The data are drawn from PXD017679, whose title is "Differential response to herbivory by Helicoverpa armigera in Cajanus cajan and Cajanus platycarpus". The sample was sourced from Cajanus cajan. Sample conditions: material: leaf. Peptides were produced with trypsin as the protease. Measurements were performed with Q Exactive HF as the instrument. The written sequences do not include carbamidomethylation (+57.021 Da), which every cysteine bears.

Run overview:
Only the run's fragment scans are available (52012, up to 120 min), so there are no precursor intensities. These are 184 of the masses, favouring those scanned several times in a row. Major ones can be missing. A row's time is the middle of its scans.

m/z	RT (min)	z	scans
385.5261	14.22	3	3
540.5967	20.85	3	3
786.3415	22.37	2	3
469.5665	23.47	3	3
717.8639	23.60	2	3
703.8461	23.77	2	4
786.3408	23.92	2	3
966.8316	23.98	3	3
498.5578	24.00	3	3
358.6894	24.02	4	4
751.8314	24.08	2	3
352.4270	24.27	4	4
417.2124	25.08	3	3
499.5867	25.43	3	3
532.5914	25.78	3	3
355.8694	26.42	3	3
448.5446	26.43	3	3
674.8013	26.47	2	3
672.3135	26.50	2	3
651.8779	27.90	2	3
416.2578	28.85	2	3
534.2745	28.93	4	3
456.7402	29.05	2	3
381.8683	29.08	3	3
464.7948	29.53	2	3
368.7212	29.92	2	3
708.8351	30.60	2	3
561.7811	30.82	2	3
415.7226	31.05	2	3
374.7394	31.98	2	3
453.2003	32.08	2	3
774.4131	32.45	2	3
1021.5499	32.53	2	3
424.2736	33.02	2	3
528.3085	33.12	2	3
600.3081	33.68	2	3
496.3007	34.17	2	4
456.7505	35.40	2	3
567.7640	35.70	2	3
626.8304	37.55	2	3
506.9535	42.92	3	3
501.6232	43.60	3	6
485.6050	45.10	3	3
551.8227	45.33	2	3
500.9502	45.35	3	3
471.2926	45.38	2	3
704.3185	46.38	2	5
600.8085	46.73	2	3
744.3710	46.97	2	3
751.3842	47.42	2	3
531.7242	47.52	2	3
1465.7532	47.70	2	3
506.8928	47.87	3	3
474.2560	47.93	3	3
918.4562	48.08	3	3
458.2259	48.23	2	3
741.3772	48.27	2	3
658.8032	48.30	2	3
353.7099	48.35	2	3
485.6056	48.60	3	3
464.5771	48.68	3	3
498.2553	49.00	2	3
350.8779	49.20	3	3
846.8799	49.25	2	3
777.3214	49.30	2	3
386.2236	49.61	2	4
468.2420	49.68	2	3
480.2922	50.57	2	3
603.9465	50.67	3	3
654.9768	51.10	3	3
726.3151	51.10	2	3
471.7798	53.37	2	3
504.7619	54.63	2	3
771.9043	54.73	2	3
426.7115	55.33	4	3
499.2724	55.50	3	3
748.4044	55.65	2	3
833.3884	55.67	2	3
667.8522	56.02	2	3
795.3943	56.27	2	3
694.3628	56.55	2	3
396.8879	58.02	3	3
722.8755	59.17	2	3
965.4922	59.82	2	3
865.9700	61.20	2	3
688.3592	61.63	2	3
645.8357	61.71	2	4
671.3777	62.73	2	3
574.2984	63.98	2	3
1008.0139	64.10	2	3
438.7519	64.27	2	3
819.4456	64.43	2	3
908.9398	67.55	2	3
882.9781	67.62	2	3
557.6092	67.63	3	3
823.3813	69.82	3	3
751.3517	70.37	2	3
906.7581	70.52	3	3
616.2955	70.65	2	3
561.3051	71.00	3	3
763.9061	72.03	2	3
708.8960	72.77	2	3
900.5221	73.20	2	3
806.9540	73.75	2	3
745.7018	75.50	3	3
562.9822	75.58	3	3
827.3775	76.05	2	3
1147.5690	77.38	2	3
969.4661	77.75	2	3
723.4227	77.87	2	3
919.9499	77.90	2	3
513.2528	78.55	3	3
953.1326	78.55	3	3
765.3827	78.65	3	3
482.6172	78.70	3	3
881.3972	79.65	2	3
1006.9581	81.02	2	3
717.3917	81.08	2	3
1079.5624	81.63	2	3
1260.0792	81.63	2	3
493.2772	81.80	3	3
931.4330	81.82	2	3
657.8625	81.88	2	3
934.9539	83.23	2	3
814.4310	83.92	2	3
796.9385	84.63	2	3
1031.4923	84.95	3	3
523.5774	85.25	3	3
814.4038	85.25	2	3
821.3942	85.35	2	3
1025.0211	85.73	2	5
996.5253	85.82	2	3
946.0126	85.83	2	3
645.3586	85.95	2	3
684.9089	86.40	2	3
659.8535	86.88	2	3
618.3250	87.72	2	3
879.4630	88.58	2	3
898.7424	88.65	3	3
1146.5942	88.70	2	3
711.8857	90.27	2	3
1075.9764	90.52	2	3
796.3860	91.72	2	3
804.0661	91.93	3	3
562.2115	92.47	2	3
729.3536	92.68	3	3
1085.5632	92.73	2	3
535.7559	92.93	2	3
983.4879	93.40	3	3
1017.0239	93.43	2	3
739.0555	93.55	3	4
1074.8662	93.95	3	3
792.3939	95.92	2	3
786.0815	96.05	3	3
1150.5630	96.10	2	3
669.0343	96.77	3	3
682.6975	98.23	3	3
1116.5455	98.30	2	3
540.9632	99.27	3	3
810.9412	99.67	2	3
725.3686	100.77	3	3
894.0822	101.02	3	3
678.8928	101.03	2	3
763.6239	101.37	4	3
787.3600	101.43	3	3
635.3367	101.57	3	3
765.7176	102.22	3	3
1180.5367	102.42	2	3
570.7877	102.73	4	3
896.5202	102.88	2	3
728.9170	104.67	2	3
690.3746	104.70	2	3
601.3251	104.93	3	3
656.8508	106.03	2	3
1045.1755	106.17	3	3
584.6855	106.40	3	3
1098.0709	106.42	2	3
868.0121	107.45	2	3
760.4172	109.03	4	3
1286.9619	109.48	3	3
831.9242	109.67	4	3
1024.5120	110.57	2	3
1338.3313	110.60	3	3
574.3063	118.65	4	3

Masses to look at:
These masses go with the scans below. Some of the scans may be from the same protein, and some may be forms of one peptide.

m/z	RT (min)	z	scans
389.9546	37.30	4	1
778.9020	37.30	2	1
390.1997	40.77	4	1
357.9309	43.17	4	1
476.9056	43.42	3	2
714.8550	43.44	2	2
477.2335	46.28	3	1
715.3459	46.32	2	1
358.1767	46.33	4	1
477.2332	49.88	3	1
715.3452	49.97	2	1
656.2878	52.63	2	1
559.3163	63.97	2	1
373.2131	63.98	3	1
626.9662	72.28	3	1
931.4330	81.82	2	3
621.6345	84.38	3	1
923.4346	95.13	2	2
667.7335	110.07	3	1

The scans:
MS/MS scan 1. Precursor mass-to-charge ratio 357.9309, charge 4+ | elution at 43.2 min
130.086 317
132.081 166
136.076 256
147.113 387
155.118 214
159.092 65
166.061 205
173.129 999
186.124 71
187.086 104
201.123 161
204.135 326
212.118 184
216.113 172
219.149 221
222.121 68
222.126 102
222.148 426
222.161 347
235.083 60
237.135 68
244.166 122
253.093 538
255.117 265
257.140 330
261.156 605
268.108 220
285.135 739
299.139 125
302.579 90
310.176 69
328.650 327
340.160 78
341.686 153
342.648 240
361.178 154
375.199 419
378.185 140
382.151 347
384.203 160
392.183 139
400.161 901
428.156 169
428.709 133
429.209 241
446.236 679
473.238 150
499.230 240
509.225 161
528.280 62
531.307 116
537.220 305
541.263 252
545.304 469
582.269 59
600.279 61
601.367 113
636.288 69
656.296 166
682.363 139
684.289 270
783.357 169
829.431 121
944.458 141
Leading candidate: TVFHDFHVANGGK
Chance of being right: 99%
Competing matches: none close
Source protein: Aminomethyltransferase (KK1_004552, A0A151STU4)
Peaks accounted for: {"a2": 173.129, "int. FHD": 400.161, "y5": 446.236, "y3": 261.156, "y6": 545.304, "y4": 375.199, "y1": 147.113, "y2": 204.135, "y1-NH3": 130.086, "int. HDFH": 537.220, "y10^2+": 541.263, "y5-NH3": 429.209, "int. VFHD": 499.230, "b2": 201.123, "int. VFH": 384.203, "y10^3+": 361.178, "y7^2+": 341.686, "y9": 944.458, "y7": 682.363, "y8": 829.431, "y2-H2O": 186.124, "y6-NH3": 528.280, "b5": 600.279, "b5-H2O": 582.269}

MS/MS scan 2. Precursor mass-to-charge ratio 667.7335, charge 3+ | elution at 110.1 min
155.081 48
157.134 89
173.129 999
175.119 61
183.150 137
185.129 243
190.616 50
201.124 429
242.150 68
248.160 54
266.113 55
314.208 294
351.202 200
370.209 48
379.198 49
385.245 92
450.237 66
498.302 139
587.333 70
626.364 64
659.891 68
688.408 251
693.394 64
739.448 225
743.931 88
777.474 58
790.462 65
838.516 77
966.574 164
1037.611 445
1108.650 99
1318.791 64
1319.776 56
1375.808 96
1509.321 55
Leading candidate: SLLALQGPLAAQVLQHLTK
Chance of being right: 99%
Competing matches: none close
Source protein: a variant or close relative of Aminomethyltransferase (KK1_004552, A0A151STU4)
Peaks accounted for: {"a2": 173.129, "y9": 1037.611, "b2": 201.124, "b3": 314.208, "y13^2+": 688.408, "int. LA": 185.129, "y6": 739.448, "y8": 966.574, "y4": 498.302, "y10": 1108.650, "b4": 385.245, "int. LA-CO": 157.134, "y14-NH3^2+": 743.931, "y7": 838.516, "y12^2+": 659.891, "int. LQ": 242.150, "y5": 626.364, "y12": 1318.791, "y2": 248.160, "int. ALQG": 370.209, "int. GP": 155.081}

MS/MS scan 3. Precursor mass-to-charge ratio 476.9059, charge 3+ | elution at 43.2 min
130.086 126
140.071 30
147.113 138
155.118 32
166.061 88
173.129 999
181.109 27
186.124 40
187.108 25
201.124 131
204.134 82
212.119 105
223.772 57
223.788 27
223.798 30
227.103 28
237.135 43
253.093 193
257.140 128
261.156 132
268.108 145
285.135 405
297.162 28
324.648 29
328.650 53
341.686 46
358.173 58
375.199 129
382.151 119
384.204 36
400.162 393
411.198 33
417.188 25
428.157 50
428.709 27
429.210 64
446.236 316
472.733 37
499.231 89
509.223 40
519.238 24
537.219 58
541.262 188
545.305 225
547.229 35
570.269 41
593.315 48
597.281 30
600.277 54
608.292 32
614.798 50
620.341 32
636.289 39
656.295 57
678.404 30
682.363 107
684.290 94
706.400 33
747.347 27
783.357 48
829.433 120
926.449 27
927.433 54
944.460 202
Same neutral mass as scan 1, at another charge and at about the same time. Shared peaks include scan 1's y4, y5, y6, y7, y7^2+, y8, y9 and y10^2+.
Leading candidate: TVFHDFHVANGGK
Chance of being right: 99%
Competing matches: none close
Source protein: Aminomethyltransferase (KK1_004552, A0A151STU4)
Peaks accounted for: {"a2": 173.129, "int. FH": 285.135, "int. FHD": 400.162, "y5": 446.236, "y6": 545.305, "y9": 944.460, "int. HD": 253.093, "y10^2+": 541.262, "y1": 147.113, "y3": 261.156, "b2": 201.124, "y4": 375.199, "int. FH-CO": 257.140, "y1-NH3": 130.086, "y8": 829.433, "y7": 682.363, "int. VFHD": 499.231, "y2": 204.134, "y5-NH3": 429.210, "int. HDFH": 537.219, "y4-NH3": 358.173, "b5": 600.277, "y9-NH3": 927.433, "y11^2+": 614.798, "y7^2+": 341.686, "int. HV": 237.135, "y2-H2O": 186.124, "y9^2+": 472.733, "int. VFH": 384.204, "int. FHDF": 547.229, "y9-H2O": 926.449, "b6": 747.347, "y2-NH3": 187.108}

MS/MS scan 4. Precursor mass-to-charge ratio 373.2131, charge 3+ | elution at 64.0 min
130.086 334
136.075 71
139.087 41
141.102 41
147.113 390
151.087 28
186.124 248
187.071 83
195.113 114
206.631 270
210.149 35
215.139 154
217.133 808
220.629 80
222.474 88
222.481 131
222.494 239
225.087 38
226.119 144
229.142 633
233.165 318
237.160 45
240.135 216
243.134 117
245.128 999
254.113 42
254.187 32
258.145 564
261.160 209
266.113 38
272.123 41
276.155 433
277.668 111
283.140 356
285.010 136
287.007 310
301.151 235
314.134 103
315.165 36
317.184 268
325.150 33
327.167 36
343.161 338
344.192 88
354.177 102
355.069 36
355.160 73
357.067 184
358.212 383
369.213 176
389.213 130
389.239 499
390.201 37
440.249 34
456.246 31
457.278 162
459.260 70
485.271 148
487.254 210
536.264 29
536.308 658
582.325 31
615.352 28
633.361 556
Leading candidate: GKDAIPFLEK
Chance of being right: 99%
Competing matches: none close
Source protein: Aminomethyltransferase (KK1_004552, A0A151STU4)
Peaks accounted for: {"y4": 536.308, "y2-H2O": 258.145, "y5": 633.361, "y3": 389.239, "y2": 276.155, "y1": 147.113, "int. IPF": 358.212, "b3-H2O": 283.140, "y1-NH3": 130.086, "y5^2+": 317.184, "b2": 186.124, "b3": 301.151, "int. PFLE": 487.254, "a5": 457.278, "b5": 485.271, "b4-H2O": 354.177, "b4-NH3": 355.160, "int. FLE": 390.201, "int. KDA": 315.165, "b6": 582.325, "y5-H2O": 615.352}

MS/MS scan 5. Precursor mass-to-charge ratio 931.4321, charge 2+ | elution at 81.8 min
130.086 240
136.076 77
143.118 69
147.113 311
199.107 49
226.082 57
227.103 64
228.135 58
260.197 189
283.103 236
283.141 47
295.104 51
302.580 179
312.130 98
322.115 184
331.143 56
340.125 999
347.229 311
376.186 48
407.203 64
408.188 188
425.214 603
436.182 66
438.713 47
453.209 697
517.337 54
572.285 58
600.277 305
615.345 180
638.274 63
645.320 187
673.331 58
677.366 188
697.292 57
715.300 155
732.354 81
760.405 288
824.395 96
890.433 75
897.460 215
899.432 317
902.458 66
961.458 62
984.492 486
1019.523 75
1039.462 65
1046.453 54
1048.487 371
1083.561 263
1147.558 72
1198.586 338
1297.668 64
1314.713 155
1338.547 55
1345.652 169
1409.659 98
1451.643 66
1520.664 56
Leading candidate: (pyro)-QNGGLFDVSHM(ox)CGLSLK
Chance of being right: 99%
Competing matches: none close
Source protein: Aminomethyltransferase (KK1_004552, A0A151STU4)
Peaks accounted for: {"b4": 340.125, "b5": 453.209, "a5": 425.214, "y9-CH4SO": 984.492, "y9": 1048.487, "y11-CH4SO": 1198.586, "parent-CH4SO^2+": 899.432, "y3": 347.229, "y1": 147.113, "b6": 600.277, "y7-CH4SO": 760.405, "y10-CH4SO": 1083.561, "y1-NH3": 130.086, "b3": 283.103, "y8-CH4SO": 897.460, "y2": 260.197, "y6": 677.366, "b4-H2O": 322.115, "y12-CH4SO": 1345.652, "b7": 715.300, "a4": 312.130, "y12": 1409.659, "y7": 824.395, "y10": 1147.558, "b5-NH3": 436.182, "b14-CH4SO": 1451.643, "y8": 961.458, "a6": 572.285, "int. GGL": 228.135, "b2": 226.082, "b7-H2O": 697.292, "int. CGL": 331.143, "b13-CH4SO": 1338.547, "y5": 517.337, "int. LFD": 376.186}

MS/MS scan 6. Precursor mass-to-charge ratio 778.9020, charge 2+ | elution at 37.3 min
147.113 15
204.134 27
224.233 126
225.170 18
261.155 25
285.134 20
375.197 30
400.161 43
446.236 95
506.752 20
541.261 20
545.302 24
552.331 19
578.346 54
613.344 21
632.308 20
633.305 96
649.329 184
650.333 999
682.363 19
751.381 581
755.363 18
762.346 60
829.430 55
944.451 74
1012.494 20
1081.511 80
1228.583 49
Compared with scan 3, this peptide measures about 128.09 Da heavier. Recurring here: scan 3's y3, y4, y5, y6, y7, y8, y9 and y10^2+.
Leading candidate: KTVFHDFHVANGGK
Chance of being right: 99%
Competing matches: none close
Source protein: Aminomethyltransferase (KK1_004552, A0A151STU4)
Peaks accounted for: {"y5": 446.236, "y10": 1081.511, "y9": 944.451, "y8": 829.430, "y11": 1228.583, "int. FHD": 400.161, "y4": 375.197, "y2": 204.134, "y3": 261.155, "y6": 545.302, "b5": 613.344, "b8^2+": 506.752, "b8": 1012.494, "y10^2+": 541.261, "y7": 682.363, "y1": 147.113}

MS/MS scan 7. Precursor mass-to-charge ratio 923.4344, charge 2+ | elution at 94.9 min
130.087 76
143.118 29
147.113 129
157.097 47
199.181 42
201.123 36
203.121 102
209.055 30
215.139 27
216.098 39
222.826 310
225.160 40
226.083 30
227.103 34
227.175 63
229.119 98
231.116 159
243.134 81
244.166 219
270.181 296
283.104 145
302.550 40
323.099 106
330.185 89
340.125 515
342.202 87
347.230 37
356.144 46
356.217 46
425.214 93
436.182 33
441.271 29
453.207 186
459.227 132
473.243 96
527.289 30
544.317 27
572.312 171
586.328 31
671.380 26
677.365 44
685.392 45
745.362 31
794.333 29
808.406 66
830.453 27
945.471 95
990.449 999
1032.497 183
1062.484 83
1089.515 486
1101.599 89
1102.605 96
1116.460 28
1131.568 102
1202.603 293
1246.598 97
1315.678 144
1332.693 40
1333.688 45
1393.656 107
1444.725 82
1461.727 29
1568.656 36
Relative to scan 5, this peptide measures about 16.00 Da lighter. Recurring here: that scan's b2, b3, b4, b5, y1, y3 and y6. Moved by the same mass: that scan's y7 to 808.406, y8 to 945.471, y9 to 1032.497, y10 to 1131.568, y12 to 1393.656.
Leading candidate: (pyro)-QNGGLFDVSHMCGLSLK
Chance of being right: 99%
Competing matches: none close
Source protein: Aminomethyltransferase (KK1_004552, A0A151STU4)
Peaks accounted for: {"b4": 340.125, "b5": 453.207, "y9": 1032.497, "b3": 283.104, "y1": 147.113, "y12": 1393.656, "b4-NH3": 323.099, "y10": 1131.568, "y11": 1246.598, "y8": 945.471, "a5": 425.214, "y1-NH3": 130.087, "y7": 808.406, "y6": 677.365, "y3": 347.230, "b15-H2O": 1568.656, "b5-NH3": 436.182, "y13-NH3^2+": 745.362, "b2-NH3": 209.055, "b2": 226.083}

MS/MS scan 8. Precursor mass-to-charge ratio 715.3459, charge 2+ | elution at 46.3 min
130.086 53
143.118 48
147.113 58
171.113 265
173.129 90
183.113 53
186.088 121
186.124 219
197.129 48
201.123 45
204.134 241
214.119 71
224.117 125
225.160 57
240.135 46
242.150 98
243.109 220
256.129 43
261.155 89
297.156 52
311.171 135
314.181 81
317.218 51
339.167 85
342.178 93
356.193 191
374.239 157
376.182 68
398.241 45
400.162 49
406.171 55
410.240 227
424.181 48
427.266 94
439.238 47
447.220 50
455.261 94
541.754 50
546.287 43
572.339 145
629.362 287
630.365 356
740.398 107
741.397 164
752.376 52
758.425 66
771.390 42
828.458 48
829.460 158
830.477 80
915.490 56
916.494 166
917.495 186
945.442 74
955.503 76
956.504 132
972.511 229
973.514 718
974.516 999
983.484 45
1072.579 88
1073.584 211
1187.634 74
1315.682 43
Compared with scan 3, the neutral mass is about 0.98 Da heavier. Shared peaks include scan 3's b2, y1, y2 and y3. Shifted by that mass, divided by the ion's charge: that scan's y4 to 376.182, y5 to 447.220, y6 to 546.287, y7^2+ to 342.178, y9 to 945.442.
Leading candidate: TVFHDFHVAN(deam)GGK
Chance of being right: 90%
Competing matches: none close
Source protein: Aminomethyltransferase (KK1_004552, A0A151STU4)
Peaks accounted for: {"y2": 204.134, "y2-H2O": 186.124, "y7^2+": 342.178, "a2": 173.129, "y3": 261.155, "y9": 945.442, "y4": 376.182, "y1": 147.113, "b2-H2O": 183.113, "y1-NH3": 130.086, "y5": 447.220, "y10^2+": 541.754, "b2": 201.123, "y6": 546.287}

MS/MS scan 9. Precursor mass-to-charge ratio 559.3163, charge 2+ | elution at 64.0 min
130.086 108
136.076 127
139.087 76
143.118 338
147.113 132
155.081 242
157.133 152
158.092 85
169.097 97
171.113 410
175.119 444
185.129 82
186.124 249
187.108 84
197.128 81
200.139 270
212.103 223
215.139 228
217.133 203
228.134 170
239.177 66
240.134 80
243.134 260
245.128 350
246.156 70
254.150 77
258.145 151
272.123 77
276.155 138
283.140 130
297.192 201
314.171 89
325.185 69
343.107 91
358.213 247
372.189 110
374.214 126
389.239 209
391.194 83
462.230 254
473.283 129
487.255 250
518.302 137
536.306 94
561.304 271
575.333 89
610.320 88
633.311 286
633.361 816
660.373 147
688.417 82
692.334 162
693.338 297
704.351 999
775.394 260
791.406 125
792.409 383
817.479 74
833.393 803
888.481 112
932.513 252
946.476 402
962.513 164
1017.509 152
Same neutral mass as scan 4, at another charge and at about the same time. Shared peaks include that scan's b2, y1, y2, y3, y4 and y5.
Leading candidate: GKDAIPFLEK
Chance of being right: 99%
Competing matches: none close
Source protein: Aminomethyltransferase (KK1_004552, A0A151STU4)
Peaks accounted for: {"y5": 633.361, "y8": 932.513, "int. PFLE": 487.255, "b2": 186.124, "int. IPF": 358.213, "y3": 389.239, "y2-H2O": 258.145, "y2": 276.155, "y4-H2O": 518.302, "y1": 147.113, "b3-H2O": 283.140, "b4": 372.189, "y1-NH3": 130.086, "b2-NH3": 169.097, "y4": 536.306, "y7": 817.479}
Probable second peptide in the scan: VALEACVQAR/2 at m/z 558.79, with b2 171.113, y1 175.119, y2 246.156, y3 374.214, y4 473.283, y5 633.311, y6 704.351, y7 833.393, y8 946.476, y9 1017.509

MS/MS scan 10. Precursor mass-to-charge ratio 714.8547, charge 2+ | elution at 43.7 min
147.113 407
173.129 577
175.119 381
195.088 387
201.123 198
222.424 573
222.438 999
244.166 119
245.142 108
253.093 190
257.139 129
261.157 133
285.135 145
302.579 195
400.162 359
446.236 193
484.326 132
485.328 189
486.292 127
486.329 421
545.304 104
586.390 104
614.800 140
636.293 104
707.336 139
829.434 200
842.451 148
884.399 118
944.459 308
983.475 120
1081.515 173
Same neutral mass as scan 1, at another charge. Shared peaks include that scan's b2, y1, y3, y5, y6, y8 and y9.
Leading candidate: TVFHDFHVANGGK
Chance of being right: 99%
Competing matches: none close
Source protein: Aminomethyltransferase (KK1_004552, A0A151STU4)
Peaks accounted for: {"a2": 173.129, "y1": 147.113, "int. FHD": 400.162, "y9": 944.459, "y8": 829.434, "b2": 201.123, "y5": 446.236, "y10": 1081.515, "y11^2+": 614.800, "y3": 261.157, "b8": 983.475, "b7": 884.399, "y6": 545.304}

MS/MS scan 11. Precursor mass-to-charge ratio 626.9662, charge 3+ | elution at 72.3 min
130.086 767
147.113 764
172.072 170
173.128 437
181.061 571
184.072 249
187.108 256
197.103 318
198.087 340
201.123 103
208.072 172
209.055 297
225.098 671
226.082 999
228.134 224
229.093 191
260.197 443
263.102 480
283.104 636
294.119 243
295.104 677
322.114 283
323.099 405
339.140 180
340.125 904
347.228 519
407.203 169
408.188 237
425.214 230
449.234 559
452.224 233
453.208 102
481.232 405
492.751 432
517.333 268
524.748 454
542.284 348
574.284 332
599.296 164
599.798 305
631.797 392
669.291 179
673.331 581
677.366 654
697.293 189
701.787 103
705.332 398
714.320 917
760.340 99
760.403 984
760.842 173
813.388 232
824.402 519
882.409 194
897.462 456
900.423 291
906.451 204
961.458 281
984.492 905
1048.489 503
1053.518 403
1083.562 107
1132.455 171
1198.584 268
Compared with scan 5, this peptide measures about 17.03 Da heavier. Shared peaks include that scan's y1, y2, y3, y5, y6, y7, y8 and y9.
Leading candidate: QNGGLFDVSHM(ox)CGLSLK
Chance of being right: 99%
Competing matches: none close
Source protein: Aminomethyltransferase (KK1_004552, A0A151STU4)
Peaks accounted for: {"b2-NH3": 226.082, "y7-CH4SO": 760.403, "b7-H2O": 714.320, "y9-CH4SO": 984.492, "b4-NH3": 340.125, "y1-NH3": 130.086, "y1": 147.113, "b2-H2O": 225.098, "y6": 677.366, "b3-NH3": 283.104, "y12-CH4SO^2+": 673.331, "y8-CH4SO^2+": 449.234, "y3": 347.228, "y7": 824.402, "y9": 1048.489, "int. FD": 263.102, "y8-CH4SO": 897.462, "y9^2+": 524.748, "y2": 260.197, "int. LS-CO": 173.128, "y9-CH4SO^2+": 492.751, "y8^2+": 481.232, "y12^2+": 705.332, "y11^2+": 631.797, "y10-CH4SO^2+": 542.284, "y10^2+": 574.284, "y11-CH4SO^2+": 599.798, "b9-H2O": 900.423, "y8": 961.458, "y11-CH4SO": 1198.584, "y5": 517.333, "int. VS": 187.108, "b5-H2O": 452.224, "b8-H2O": 813.388, "int. GGL": 228.134, "int. NGG": 229.093, "b4-H2O": 339.140, "int. NG": 172.072, "b6-H2O": 599.296, "y10-CH4SO": 1083.562, "int. LS": 201.123, "b5-NH3": 453.208}

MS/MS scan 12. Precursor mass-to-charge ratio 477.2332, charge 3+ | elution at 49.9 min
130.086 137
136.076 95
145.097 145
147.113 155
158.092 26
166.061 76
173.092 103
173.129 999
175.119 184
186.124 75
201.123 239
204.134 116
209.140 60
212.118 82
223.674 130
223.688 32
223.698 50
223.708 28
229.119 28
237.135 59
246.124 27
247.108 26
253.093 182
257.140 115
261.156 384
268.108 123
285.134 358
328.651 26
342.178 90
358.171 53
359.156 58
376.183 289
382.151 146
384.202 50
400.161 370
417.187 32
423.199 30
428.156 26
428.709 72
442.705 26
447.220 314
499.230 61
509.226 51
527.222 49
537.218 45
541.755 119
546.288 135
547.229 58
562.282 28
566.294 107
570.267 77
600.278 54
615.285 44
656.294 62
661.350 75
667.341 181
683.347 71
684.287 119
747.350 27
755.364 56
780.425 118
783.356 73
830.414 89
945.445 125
The same neutral mass as scan 8, in a different charge state, but 4 min later. Shared peaks include scan 8's y2, y3, y4, y5, y6, y7^2+, y9 and y10^2+.
Leading candidate: TVFHDFHVAN(deam)GGK
Chance of being right: 99%
Competing matches: none close
Source protein: Aminomethyltransferase (KK1_004552, A0A151STU4)
Peaks accounted for: {"a2": 173.129, "y3": 261.156, "int. FHD": 400.161, "int. FH": 285.134, "y5": 447.220, "y4": 376.183, "b2": 201.123, "int. HD": 253.093, "y1": 147.113, "y1-NH3": 130.086, "y6": 546.288, "y9": 945.445, "y10^2+": 541.755, "y2": 204.134, "int. FH-CO": 257.140, "y7^2+": 342.178, "y8": 830.414, "y2-H2O": 186.124, "y7": 683.347, "int. VFHD": 499.230, "int. HV-CO": 209.140, "int. HV": 237.135, "int. FHDF": 547.229, "y4-NH3": 359.156, "b5": 600.278, "y4-H2O": 358.171, "int. VFH": 384.202, "int. HDFH": 537.218, "y11^2+": 615.285, "int. HVAN(deam)": 423.199, "b6": 747.350, "b7^2+": 442.705}

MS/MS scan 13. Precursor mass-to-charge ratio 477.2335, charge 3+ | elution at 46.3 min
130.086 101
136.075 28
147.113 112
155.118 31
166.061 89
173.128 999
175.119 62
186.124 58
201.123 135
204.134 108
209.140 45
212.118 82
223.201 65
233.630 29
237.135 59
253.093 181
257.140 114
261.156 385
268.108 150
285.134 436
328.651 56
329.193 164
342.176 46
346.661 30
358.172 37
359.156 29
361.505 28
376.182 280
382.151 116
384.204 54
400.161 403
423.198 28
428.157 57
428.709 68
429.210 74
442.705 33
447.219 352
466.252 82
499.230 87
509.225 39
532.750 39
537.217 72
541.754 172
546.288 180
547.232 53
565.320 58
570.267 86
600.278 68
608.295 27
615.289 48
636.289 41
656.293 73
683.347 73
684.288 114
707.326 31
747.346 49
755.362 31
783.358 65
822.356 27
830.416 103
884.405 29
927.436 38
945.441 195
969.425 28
The same precursor as scan 12, but 4 min earlier. Recurring here: scan 12's y5, y6, y7, y7^2+, y8, y9, y10^2+ and y11^2+.
Leading candidate: TVFHDFHVAN(deam)GGK
Chance of being right: 99%
Competing matches: none close
Source protein: Aminomethyltransferase (KK1_004552, A0A151STU4)
Peaks accounted for: {"a2": 173.128, "int. FH": 285.134, "int. FHD": 400.161, "y3": 261.156, "y5": 447.219, "y4": 376.182, "y9": 945.441, "int. HD": 253.093, "y6": 546.288, "y10^2+": 541.754, "b2": 201.123, "int. FH-CO": 257.140, "y1": 147.113, "y2": 204.134, "y8": 830.416, "y1-NH3": 130.086, "int. VFHD": 499.230, "y7": 683.347, "int. HDFH": 537.217, "b5": 600.278, "int. HV": 237.135, "y2-H2O": 186.124, "int. VFH": 384.204, "int. FHDF": 547.232, "b6": 747.346, "y11^2+": 615.289, "y7^2+": 342.176, "int. HV-CO": 209.140, "y10-H2O^2+": 532.750, "y9-H2O": 927.436, "y4-H2O": 358.172, "b7^2+": 442.705, "y4-NH3": 359.156, "b7": 884.405, "y10^3+": 361.505, "int. HVAN(deam)": 423.198}

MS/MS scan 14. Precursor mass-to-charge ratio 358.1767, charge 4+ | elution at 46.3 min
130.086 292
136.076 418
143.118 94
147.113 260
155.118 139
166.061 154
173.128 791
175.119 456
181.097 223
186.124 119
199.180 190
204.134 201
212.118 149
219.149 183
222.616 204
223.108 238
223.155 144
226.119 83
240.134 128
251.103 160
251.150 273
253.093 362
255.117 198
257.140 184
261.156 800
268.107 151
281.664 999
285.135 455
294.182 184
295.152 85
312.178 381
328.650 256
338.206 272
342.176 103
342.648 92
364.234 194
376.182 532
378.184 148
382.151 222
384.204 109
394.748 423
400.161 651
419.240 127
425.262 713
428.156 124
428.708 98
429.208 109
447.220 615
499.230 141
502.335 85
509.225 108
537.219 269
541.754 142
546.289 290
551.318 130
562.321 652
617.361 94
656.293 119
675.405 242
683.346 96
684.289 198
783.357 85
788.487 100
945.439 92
The same neutral mass as scan 12, in a different charge state, but 4 min earlier. Recurring here: that scan's y3, y4, y5, y6, y7, y7^2+, y9 and y10^2+.
Leading candidate: TVFHDFHVAN(deam)GGK
Chance of being right: 99%
Competing matches: none close
Source protein: Aminomethyltransferase (KK1_004552, A0A151STU4)
Peaks accounted for: {"y3": 261.156, "a2": 173.128, "int. FHD": 400.161, "y5": 447.220, "y4": 376.182, "y1-NH3": 130.086, "y6": 546.289, "int. HDFH": 537.219, "y1": 147.113, "y2": 204.134, "y10^2+": 541.754, "int. VFHD": 499.230, "y2-H2O": 186.124, "int. VFH": 384.204, "y7^2+": 342.176, "y7": 683.346, "y9": 945.439}

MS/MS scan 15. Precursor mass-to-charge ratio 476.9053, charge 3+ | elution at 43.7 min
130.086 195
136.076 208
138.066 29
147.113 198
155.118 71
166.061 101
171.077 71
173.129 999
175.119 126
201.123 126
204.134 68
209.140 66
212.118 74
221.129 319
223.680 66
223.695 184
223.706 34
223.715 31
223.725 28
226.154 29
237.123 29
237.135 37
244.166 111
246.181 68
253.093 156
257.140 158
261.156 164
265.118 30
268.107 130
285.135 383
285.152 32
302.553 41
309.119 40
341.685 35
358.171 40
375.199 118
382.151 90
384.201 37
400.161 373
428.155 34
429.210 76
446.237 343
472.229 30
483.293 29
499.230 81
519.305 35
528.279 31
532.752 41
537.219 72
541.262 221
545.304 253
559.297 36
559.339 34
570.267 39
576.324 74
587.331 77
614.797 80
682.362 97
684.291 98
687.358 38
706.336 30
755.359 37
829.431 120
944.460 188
Same neutral mass as scan 1, at another charge. Recurring here: scan 1's y4, y5, y6, y7, y7^2+, y8, y9 and y10^2+.
Leading candidate: TVFHDFHVANGGK
Chance of being right: 99%
Competing matches: none close
Source protein: Aminomethyltransferase (KK1_004552, A0A151STU4)
Peaks accounted for: {"a2": 173.129, "int. FH": 285.135, "int. FHD": 400.161, "y5": 446.237, "y6": 545.304, "y10^2+": 541.262, "y1": 147.113, "y1-NH3": 130.086, "y9": 944.460, "y3": 261.156, "int. FH-CO": 257.140, "int. HD": 253.093, "b2": 201.123, "y8": 829.431, "y4": 375.199, "y7": 682.362, "int. VFHD": 499.230, "y11^2+": 614.797, "y5-NH3": 429.210, "int. HDFH": 537.219, "y2": 204.134, "int. HV-CO": 209.140, "y10-NH3^2+": 532.752, "y4-NH3": 358.171, "int. HV": 237.135, "int. VFH": 384.201, "y7^2+": 341.685, "y6-NH3": 528.279}

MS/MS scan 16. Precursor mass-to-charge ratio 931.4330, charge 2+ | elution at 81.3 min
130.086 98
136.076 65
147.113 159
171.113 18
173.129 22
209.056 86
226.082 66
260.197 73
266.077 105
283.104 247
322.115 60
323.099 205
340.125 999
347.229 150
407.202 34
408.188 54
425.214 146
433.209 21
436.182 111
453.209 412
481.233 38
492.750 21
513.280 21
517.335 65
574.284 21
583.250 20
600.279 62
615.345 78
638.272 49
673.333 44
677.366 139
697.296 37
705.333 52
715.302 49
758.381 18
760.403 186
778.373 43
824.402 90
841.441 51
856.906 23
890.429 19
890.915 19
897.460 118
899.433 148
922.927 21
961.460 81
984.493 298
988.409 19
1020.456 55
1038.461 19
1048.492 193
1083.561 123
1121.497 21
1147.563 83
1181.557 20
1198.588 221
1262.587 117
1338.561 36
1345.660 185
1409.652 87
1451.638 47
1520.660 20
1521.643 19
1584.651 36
The same precursor as scan 5. Recurring here: that scan's y3, y5, y6, y7, y8, y9, y10 and y12.
Leading candidate: (pyro)-QNGGLFDVSHM(ox)CGLSLK
Chance of being right: 99%
Competing matches: none close
Source protein: Aminomethyltransferase (KK1_004552, A0A151STU4)
Peaks accounted for: {"b4": 340.125, "b5": 453.209, "y9-CH4SO": 984.493, "b3": 283.104, "y11-CH4SO": 1198.588, "b4-NH3": 323.099, "y9": 1048.492, "y7-CH4SO": 760.403, "y12-CH4SO": 1345.660, "y1": 147.113, "y3": 347.229, "parent-CH4SO^2+": 899.433, "a5": 425.214, "y6": 677.366, "y10-CH4SO": 1083.561, "y8-CH4SO": 897.460, "y11": 1262.587, "b5-NH3": 436.182, "b3-NH3": 266.077, "y1-NH3": 130.086, "y7": 824.402, "y12": 1409.652, "b2-NH3": 209.056, "y10": 1147.563, "y8": 961.460, "y2": 260.197, "b2": 226.082, "y5": 517.335, "b6": 600.279, "b4-H2O": 322.115, "b10-H2O": 1020.456, "y12^2+": 705.333, "b7": 715.302, "b14-CH4SO": 1451.638, "y12-CH4SO^2+": 673.333, "y8^2+": 481.233, "b7-H2O": 697.296, "b15-H2O": 1584.651, "b13-CH4SO": 1338.561, "y10^2+": 574.284, "parent-NH3^2+": 922.927, "b11-CH4SO": 1121.497, "int. GLFD": 433.209, "b6-NH3": 583.250, "b10": 1038.461, "int. GL": 171.113}

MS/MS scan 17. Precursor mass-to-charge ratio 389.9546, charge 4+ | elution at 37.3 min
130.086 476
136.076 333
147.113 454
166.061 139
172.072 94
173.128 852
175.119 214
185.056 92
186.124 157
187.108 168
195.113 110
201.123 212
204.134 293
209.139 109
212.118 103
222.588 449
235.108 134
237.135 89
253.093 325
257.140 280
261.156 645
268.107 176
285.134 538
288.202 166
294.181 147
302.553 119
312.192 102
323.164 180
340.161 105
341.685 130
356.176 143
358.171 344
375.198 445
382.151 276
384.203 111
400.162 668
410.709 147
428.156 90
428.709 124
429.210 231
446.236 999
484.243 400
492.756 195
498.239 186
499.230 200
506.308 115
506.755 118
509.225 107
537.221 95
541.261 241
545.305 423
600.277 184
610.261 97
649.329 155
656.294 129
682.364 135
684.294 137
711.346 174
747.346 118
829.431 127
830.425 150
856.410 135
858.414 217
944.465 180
Same neutral mass as scan 6, at another charge and at about the same time. Recurring here: that scan's y3, y4, y5, y6, y7, y8, y9 and y10^2+.
Leading candidate: KTVFHDFHVANGGK
Chance of being right: 99%
Competing matches: none close
Source protein: Aminomethyltransferase (KK1_004552, A0A151STU4)
Peaks accounted for: {"y5": 446.236, "int. TV-CO": 173.128, "int. FHD": 400.162, "y3": 261.156, "int. FH": 285.134, "y1-NH3": 130.086, "y1": 147.113, "y4": 375.198, "y6": 545.305, "y4-NH3": 358.171, "int. HD": 253.093, "y2": 204.134, "int. FH-CO": 257.140, "y10^2+": 541.261, "y5-NH3": 429.210, "b7-NH3": 858.414, "int. TV": 201.123, "int. VFHD": 499.230, "b8-NH3^2+": 498.239, "y9": 944.465, "b6-NH3": 711.346, "y2-NH3": 187.108, "y2-H2O": 186.124, "b6-NH3^2+": 356.176, "y7": 682.364, "y7^2+": 341.685, "y8": 829.431, "b8^2+": 506.755, "int. VFH": 384.203, "int. HV-CO": 209.139, "b3-NH3": 312.192, "int. HDFH": 537.221, "int. NG": 172.072, "int. HV": 237.135}

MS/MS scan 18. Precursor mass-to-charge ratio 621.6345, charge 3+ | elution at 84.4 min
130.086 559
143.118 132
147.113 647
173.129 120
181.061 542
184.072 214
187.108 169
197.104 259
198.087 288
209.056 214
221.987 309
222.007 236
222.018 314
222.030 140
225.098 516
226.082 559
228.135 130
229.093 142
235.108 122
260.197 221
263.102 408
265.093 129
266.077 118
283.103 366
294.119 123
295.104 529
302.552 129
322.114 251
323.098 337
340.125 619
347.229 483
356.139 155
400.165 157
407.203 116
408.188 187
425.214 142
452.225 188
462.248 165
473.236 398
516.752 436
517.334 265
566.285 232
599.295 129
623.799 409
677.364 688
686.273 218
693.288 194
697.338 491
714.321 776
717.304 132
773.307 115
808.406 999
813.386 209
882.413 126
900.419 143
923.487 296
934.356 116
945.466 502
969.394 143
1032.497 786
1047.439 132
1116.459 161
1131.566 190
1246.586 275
Against scan 11, this peptide measures about 16.00 Da lighter. The peaks in common include scan 11's y1, y2, y3, y5 and y6. Moved by the same mass, divided by the ion's charge: that scan's y7 to 808.406, y8 to 945.466, y8^2+ to 473.236, y9 to 1032.497, y9^2+ to 516.752.
Leading candidate: QNGGLFDVSHMCGLSLK
Chance of being right: 99%
Competing matches: none close
Source protein: Aminomethyltransferase (KK1_004552, A0A151STU4)
Peaks accounted for: {"y7": 808.406, "y9": 1032.497, "b7-H2O": 714.321, "y6": 677.364, "y1": 147.113, "b4-NH3": 340.125, "y1-NH3": 130.086, "b2-NH3": 226.082, "b2-H2O": 225.098, "y8": 945.466, "y12^2+": 697.338, "y3": 347.229, "y9^2+": 516.752, "y11^2+": 623.799, "int. FD": 263.102, "y8^2+": 473.236, "b3-NH3": 283.103, "y11": 1246.586, "y5": 517.334, "y10^2+": 566.285, "y2": 260.197, "b8-H2O": 813.386, "b13-H2O^2+": 693.288, "y10": 1131.566, "b5-H2O": 452.225, "int. VS": 187.108, "int. SHM": 356.139, "b9-H2O": 900.419, "int. NGG": 229.093, "int. GGL": 228.135, "b6-H2O": 599.295, "int. FD-CO": 235.108}

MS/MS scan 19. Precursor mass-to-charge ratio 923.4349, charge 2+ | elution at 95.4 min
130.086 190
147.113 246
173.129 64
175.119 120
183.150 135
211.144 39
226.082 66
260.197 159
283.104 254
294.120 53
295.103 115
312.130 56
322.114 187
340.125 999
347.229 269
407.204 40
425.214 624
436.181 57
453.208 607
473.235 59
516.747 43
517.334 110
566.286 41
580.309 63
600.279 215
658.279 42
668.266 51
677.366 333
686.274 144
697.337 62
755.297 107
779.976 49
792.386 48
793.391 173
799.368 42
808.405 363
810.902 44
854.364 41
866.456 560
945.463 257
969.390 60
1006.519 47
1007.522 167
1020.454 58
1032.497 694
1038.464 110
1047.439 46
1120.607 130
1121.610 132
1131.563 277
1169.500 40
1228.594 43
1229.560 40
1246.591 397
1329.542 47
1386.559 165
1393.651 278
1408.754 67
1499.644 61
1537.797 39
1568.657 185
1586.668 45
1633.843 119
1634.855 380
The same precursor as scan 7. Shared peaks include scan 7's y3, y6, y7, y8, y9, y10, y11 and y12.
Leading candidate: (pyro)-QNGGLFDVSHMCGLSLK
Chance of being right: 99%
Competing matches: none close
Source protein: Aminomethyltransferase (KK1_004552, A0A151STU4)
Peaks accounted for: {"b4": 340.125, "y9": 1032.497, "a5": 425.214, "b5": 453.208, "y11": 1246.591, "y7": 808.405, "y6": 677.366, "y12": 1393.651, "y10": 1131.563, "y3": 347.229, "y8": 945.463, "b3": 283.104, "y1": 147.113, "b6": 600.279, "y1-NH3": 130.086, "b4-H2O": 322.114, "b15-H2O": 1568.657, "b13": 1386.559, "y2": 260.197, "b10": 1038.464, "y5": 517.334, "b2": 226.082, "y12^2+": 697.337, "b14": 1499.644, "y8^2+": 473.235, "b10-H2O": 1020.454, "b5-NH3": 436.181, "a4": 312.130, "b12": 1329.542, "b15": 1586.668, "y15^2+": 810.902, "y9^2+": 516.747, "y10^2+": 566.286, "b11": 1169.500, "y11-NH3": 1229.560}

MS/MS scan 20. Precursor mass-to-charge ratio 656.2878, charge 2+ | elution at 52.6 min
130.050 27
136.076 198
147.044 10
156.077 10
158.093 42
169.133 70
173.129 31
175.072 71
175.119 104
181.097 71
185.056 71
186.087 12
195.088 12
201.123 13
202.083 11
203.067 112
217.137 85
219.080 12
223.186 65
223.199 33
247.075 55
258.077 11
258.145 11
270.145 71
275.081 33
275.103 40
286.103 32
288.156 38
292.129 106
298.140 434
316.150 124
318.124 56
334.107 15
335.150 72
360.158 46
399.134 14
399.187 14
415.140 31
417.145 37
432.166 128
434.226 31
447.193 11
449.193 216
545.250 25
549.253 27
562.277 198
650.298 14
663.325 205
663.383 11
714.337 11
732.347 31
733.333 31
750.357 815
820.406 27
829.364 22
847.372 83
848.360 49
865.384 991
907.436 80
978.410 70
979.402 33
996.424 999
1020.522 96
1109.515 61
Leading candidate: DSIMDSTINCR
Chance of being right: 50%
Competing matches: DSIMDSTLNCR, 50%
Source protein: Aminomethyltransferase (KK1_004552, A0A151STU4)
Fragments explained for the first candidate: {"y8": 996.424, "y7": 865.384, "y6": 750.357, "b3-H2O": 298.140, "y3": 449.193, "y5": 663.325, "y4": 562.277, "y3-NH3": 432.166, "b3": 316.150, "b2": 203.067, "y1": 175.119, "y7-H2O": 847.372, "y2": 335.150, "a2": 175.072, "b2-H2O": 185.056, "y8-H2O": 978.410, "y9": 1109.515, "y2-NH3": 318.124, "int. MD": 247.075, "y7-NH3": 848.360, "int. IMD": 360.158, "y1-NH3": 158.093, "a3": 288.156, "y8-NH3": 979.402, "int. NC": 275.081, "int. SI-CO": 173.129, "y6-H2O": 732.347, "y6-NH3": 733.333, "y4-NH3": 545.250, "int. MDS": 334.107, "int. SI": 201.123, "int. MD-CO": 219.080, "b4": 447.193}

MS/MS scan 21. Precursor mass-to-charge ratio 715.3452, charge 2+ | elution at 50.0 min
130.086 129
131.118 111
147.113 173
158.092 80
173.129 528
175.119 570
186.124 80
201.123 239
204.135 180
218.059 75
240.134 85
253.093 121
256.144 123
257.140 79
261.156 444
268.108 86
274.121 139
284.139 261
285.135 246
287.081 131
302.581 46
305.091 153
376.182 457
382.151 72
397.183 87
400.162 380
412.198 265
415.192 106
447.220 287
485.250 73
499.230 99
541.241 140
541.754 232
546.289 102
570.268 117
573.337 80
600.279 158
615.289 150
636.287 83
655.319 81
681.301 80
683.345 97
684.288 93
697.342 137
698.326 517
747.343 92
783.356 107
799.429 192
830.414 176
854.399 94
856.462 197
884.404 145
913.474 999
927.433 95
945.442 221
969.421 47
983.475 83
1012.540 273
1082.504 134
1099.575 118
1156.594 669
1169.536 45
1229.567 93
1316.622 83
The same precursor as scan 8, but 4 min later. Shared peaks include that scan's y1, y2, y3, y4, y5, y6, y9 and y10^2+.
Leading candidate: TVFHDFHVAN(deam)GGK
Chance of being right: 99%
Competing matches: none close
Source protein: Aminomethyltransferase (KK1_004552, A0A151STU4)
Peaks accounted for: {"a2": 173.129, "y4": 376.182, "y3": 261.156, "int. FHD": 400.162, "y5": 447.220, "b2": 201.123, "y10^2+": 541.754, "y9": 945.442, "y2": 204.135, "y8": 830.414, "y1": 147.113, "b5": 600.279, "y11^2+": 615.289, "b7": 884.404, "y10": 1082.504, "y1-NH3": 130.086, "y6": 546.289, "int. VFHD": 499.230, "y7": 683.345, "y9-H2O": 927.433, "y11": 1229.567, "b6": 747.343, "b8": 983.475, "y2-H2O": 186.124, "b4": 485.250, "b10": 1169.536}

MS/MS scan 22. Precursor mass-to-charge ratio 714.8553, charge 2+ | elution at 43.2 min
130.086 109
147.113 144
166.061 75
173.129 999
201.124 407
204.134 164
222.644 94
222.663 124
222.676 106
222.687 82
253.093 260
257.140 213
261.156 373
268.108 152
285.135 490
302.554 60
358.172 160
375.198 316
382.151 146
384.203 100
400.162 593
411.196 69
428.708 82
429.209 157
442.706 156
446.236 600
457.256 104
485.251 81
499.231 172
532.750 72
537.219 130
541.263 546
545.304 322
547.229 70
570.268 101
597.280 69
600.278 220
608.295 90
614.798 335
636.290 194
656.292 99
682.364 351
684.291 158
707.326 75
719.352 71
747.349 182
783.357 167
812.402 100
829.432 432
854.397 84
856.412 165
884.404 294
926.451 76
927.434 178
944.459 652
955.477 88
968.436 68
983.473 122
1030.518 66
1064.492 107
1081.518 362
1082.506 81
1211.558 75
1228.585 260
The same neutral mass as scan 3, at another charge and at about the same time. Recurring here: scan 3's y4, y5, y6, y7, y8, y9, y10^2+ and y11^2+.
Leading candidate: TVFHDFHVANGGK
Chance of being right: 99%
Competing matches: none close
Source protein: Aminomethyltransferase (KK1_004552, A0A151STU4)
Peaks accounted for: {"a2": 173.129, "y9": 944.459, "y5": 446.236, "int. FHD": 400.162, "y10^2+": 541.263, "int. FH": 285.135, "y8": 829.432, "b2": 201.124, "y3": 261.156, "y10": 1081.518, "y7": 682.364, "y11^2+": 614.798, "y6": 545.304, "y4": 375.198, "b7": 884.404, "y11": 1228.585, "int. HD": 253.093, "b5": 600.278, "int. FH-CO": 257.140, "b6": 747.349, "y9-NH3": 927.434, "int. VFHD": 499.231, "a7": 856.412, "y2": 204.134, "y4-NH3": 358.172, "y5-NH3": 429.209, "b7^2+": 442.706, "y1": 147.113, "int. HDFH": 537.219, "b8": 983.473, "y1-NH3": 130.086, "y10-NH3": 1064.492, "a4": 457.256, "y8-NH3": 812.402, "int. VFH": 384.203, "a8": 955.477, "b4": 485.251, "y9-H2O": 926.451, "y11-NH3": 1211.558, "y10-NH3^2+": 532.750, "a6": 719.352, "int. FHDF": 547.229}

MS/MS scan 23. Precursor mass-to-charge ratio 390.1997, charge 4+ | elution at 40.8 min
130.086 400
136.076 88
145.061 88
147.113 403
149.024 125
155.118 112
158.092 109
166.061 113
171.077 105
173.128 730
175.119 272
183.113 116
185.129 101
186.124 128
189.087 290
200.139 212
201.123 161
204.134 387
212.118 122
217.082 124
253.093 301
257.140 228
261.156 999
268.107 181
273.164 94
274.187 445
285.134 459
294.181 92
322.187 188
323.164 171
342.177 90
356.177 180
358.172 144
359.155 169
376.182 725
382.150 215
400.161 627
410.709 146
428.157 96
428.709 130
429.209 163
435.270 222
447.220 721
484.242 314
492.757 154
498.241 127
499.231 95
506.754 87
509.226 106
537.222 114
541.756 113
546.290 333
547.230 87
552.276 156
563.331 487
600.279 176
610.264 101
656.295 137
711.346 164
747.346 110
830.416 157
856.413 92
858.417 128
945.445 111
Relative to scan 6, this peptide measures about 0.98 Da heavier. The peaks in common include that scan's b8^2+, y1, y2 and y3. Moved by the same mass: that scan's y4 to 376.182, y5 to 447.220, y6 to 546.290, y8 to 830.416, y9 to 945.445.
Leading candidate: KTVFHDFHVAN(deam)GGK
Chance of being right: 99%
Competing matches: none close
Source protein: Aminomethyltransferase (KK1_004552, A0A151STU4)
Peaks accounted for: {"y3": 261.156, "y4": 376.182, "y5": 447.220, "int. FHD": 400.161, "y1": 147.113, "y1-NH3": 130.086, "y2": 204.134, "y6": 546.290, "b6-NH3^2+": 356.177, "y4-NH3": 359.155, "b6-NH3": 711.346, "y8": 830.416, "y4-H2O": 358.172, "y2-H2O": 186.124, "b7-NH3": 858.417, "b8-NH3^2+": 498.241, "int. HDFH": 537.222, "y10^2+": 541.756, "y9": 945.445, "int. VFHD": 499.231, "y7^2+": 342.177, "int. FHDF": 547.230, "b8^2+": 506.754}

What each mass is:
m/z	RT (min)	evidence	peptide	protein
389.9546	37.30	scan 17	KTVFHDFHVANGGK	Aminomethyltransferase (A0A151STU4)
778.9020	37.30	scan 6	KTVFHDFHVANGGK	Aminomethyltransferase (A0A151STU4)
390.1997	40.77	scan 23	KTVFHDFHVAN(deam)GGK	Aminomethyltransferase (A0A151STU4)
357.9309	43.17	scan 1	TVFHDFHVANGGK	Aminomethyltransferase (A0A151STU4)
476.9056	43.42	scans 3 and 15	TVFHDFHVANGGK	Aminomethyltransferase (A0A151STU4)
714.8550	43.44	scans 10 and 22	TVFHDFHVANGGK	Aminomethyltransferase (A0A151STU4)
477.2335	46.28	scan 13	TVFHDFHVAN(deam)GGK	Aminomethyltransferase (A0A151STU4)
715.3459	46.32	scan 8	TVFHDFHVAN(deam)GGK	Aminomethyltransferase (A0A151STU4)
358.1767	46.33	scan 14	TVFHDFHVAN(deam)GGK	Aminomethyltransferase (A0A151STU4)
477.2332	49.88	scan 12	TVFHDFHVAN(deam)GGK	Aminomethyltransferase (A0A151STU4)
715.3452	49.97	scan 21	TVFHDFHVAN(deam)GGK	Aminomethyltransferase (A0A151STU4)
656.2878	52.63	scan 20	DSIMDSTINCR (I or L uncertain)	Aminomethyltransferase (A0A151STU4)
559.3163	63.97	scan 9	GKDAIPFLEK	Aminomethyltransferase (A0A151STU4)
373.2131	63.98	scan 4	GKDAIPFLEK	Aminomethyltransferase (A0A151STU4)
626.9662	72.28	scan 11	QNGGLFDVSHM(ox)CGLSLK	Aminomethyltransferase (A0A151STU4)
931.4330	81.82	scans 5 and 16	(pyro)-QNGGLFDVSHM(ox)CGLSLK	Aminomethyltransferase (A0A151STU4)
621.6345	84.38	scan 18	QNGGLFDVSHMCGLSLK	Aminomethyltransferase (A0A151STU4)
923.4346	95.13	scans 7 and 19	(pyro)-QNGGLFDVSHMCGLSLK	Aminomethyltransferase (A0A151STU4)
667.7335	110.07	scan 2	SLLALQGPLAAQVLQHLTK	a variant or close relative of Aminomethyltransferase (A0A151STU4)

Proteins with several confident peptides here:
- Scans 1, 2, 3, 4, 5, 6, 7, 8, 9, 10, 11, 12, 13, 14, 15, 16, 17, 18, 19, 20, 21, 22 and 23: 6 peptides of Aminomethyltransferase (KK1_004552, A0A151STU4) or of its close relatives.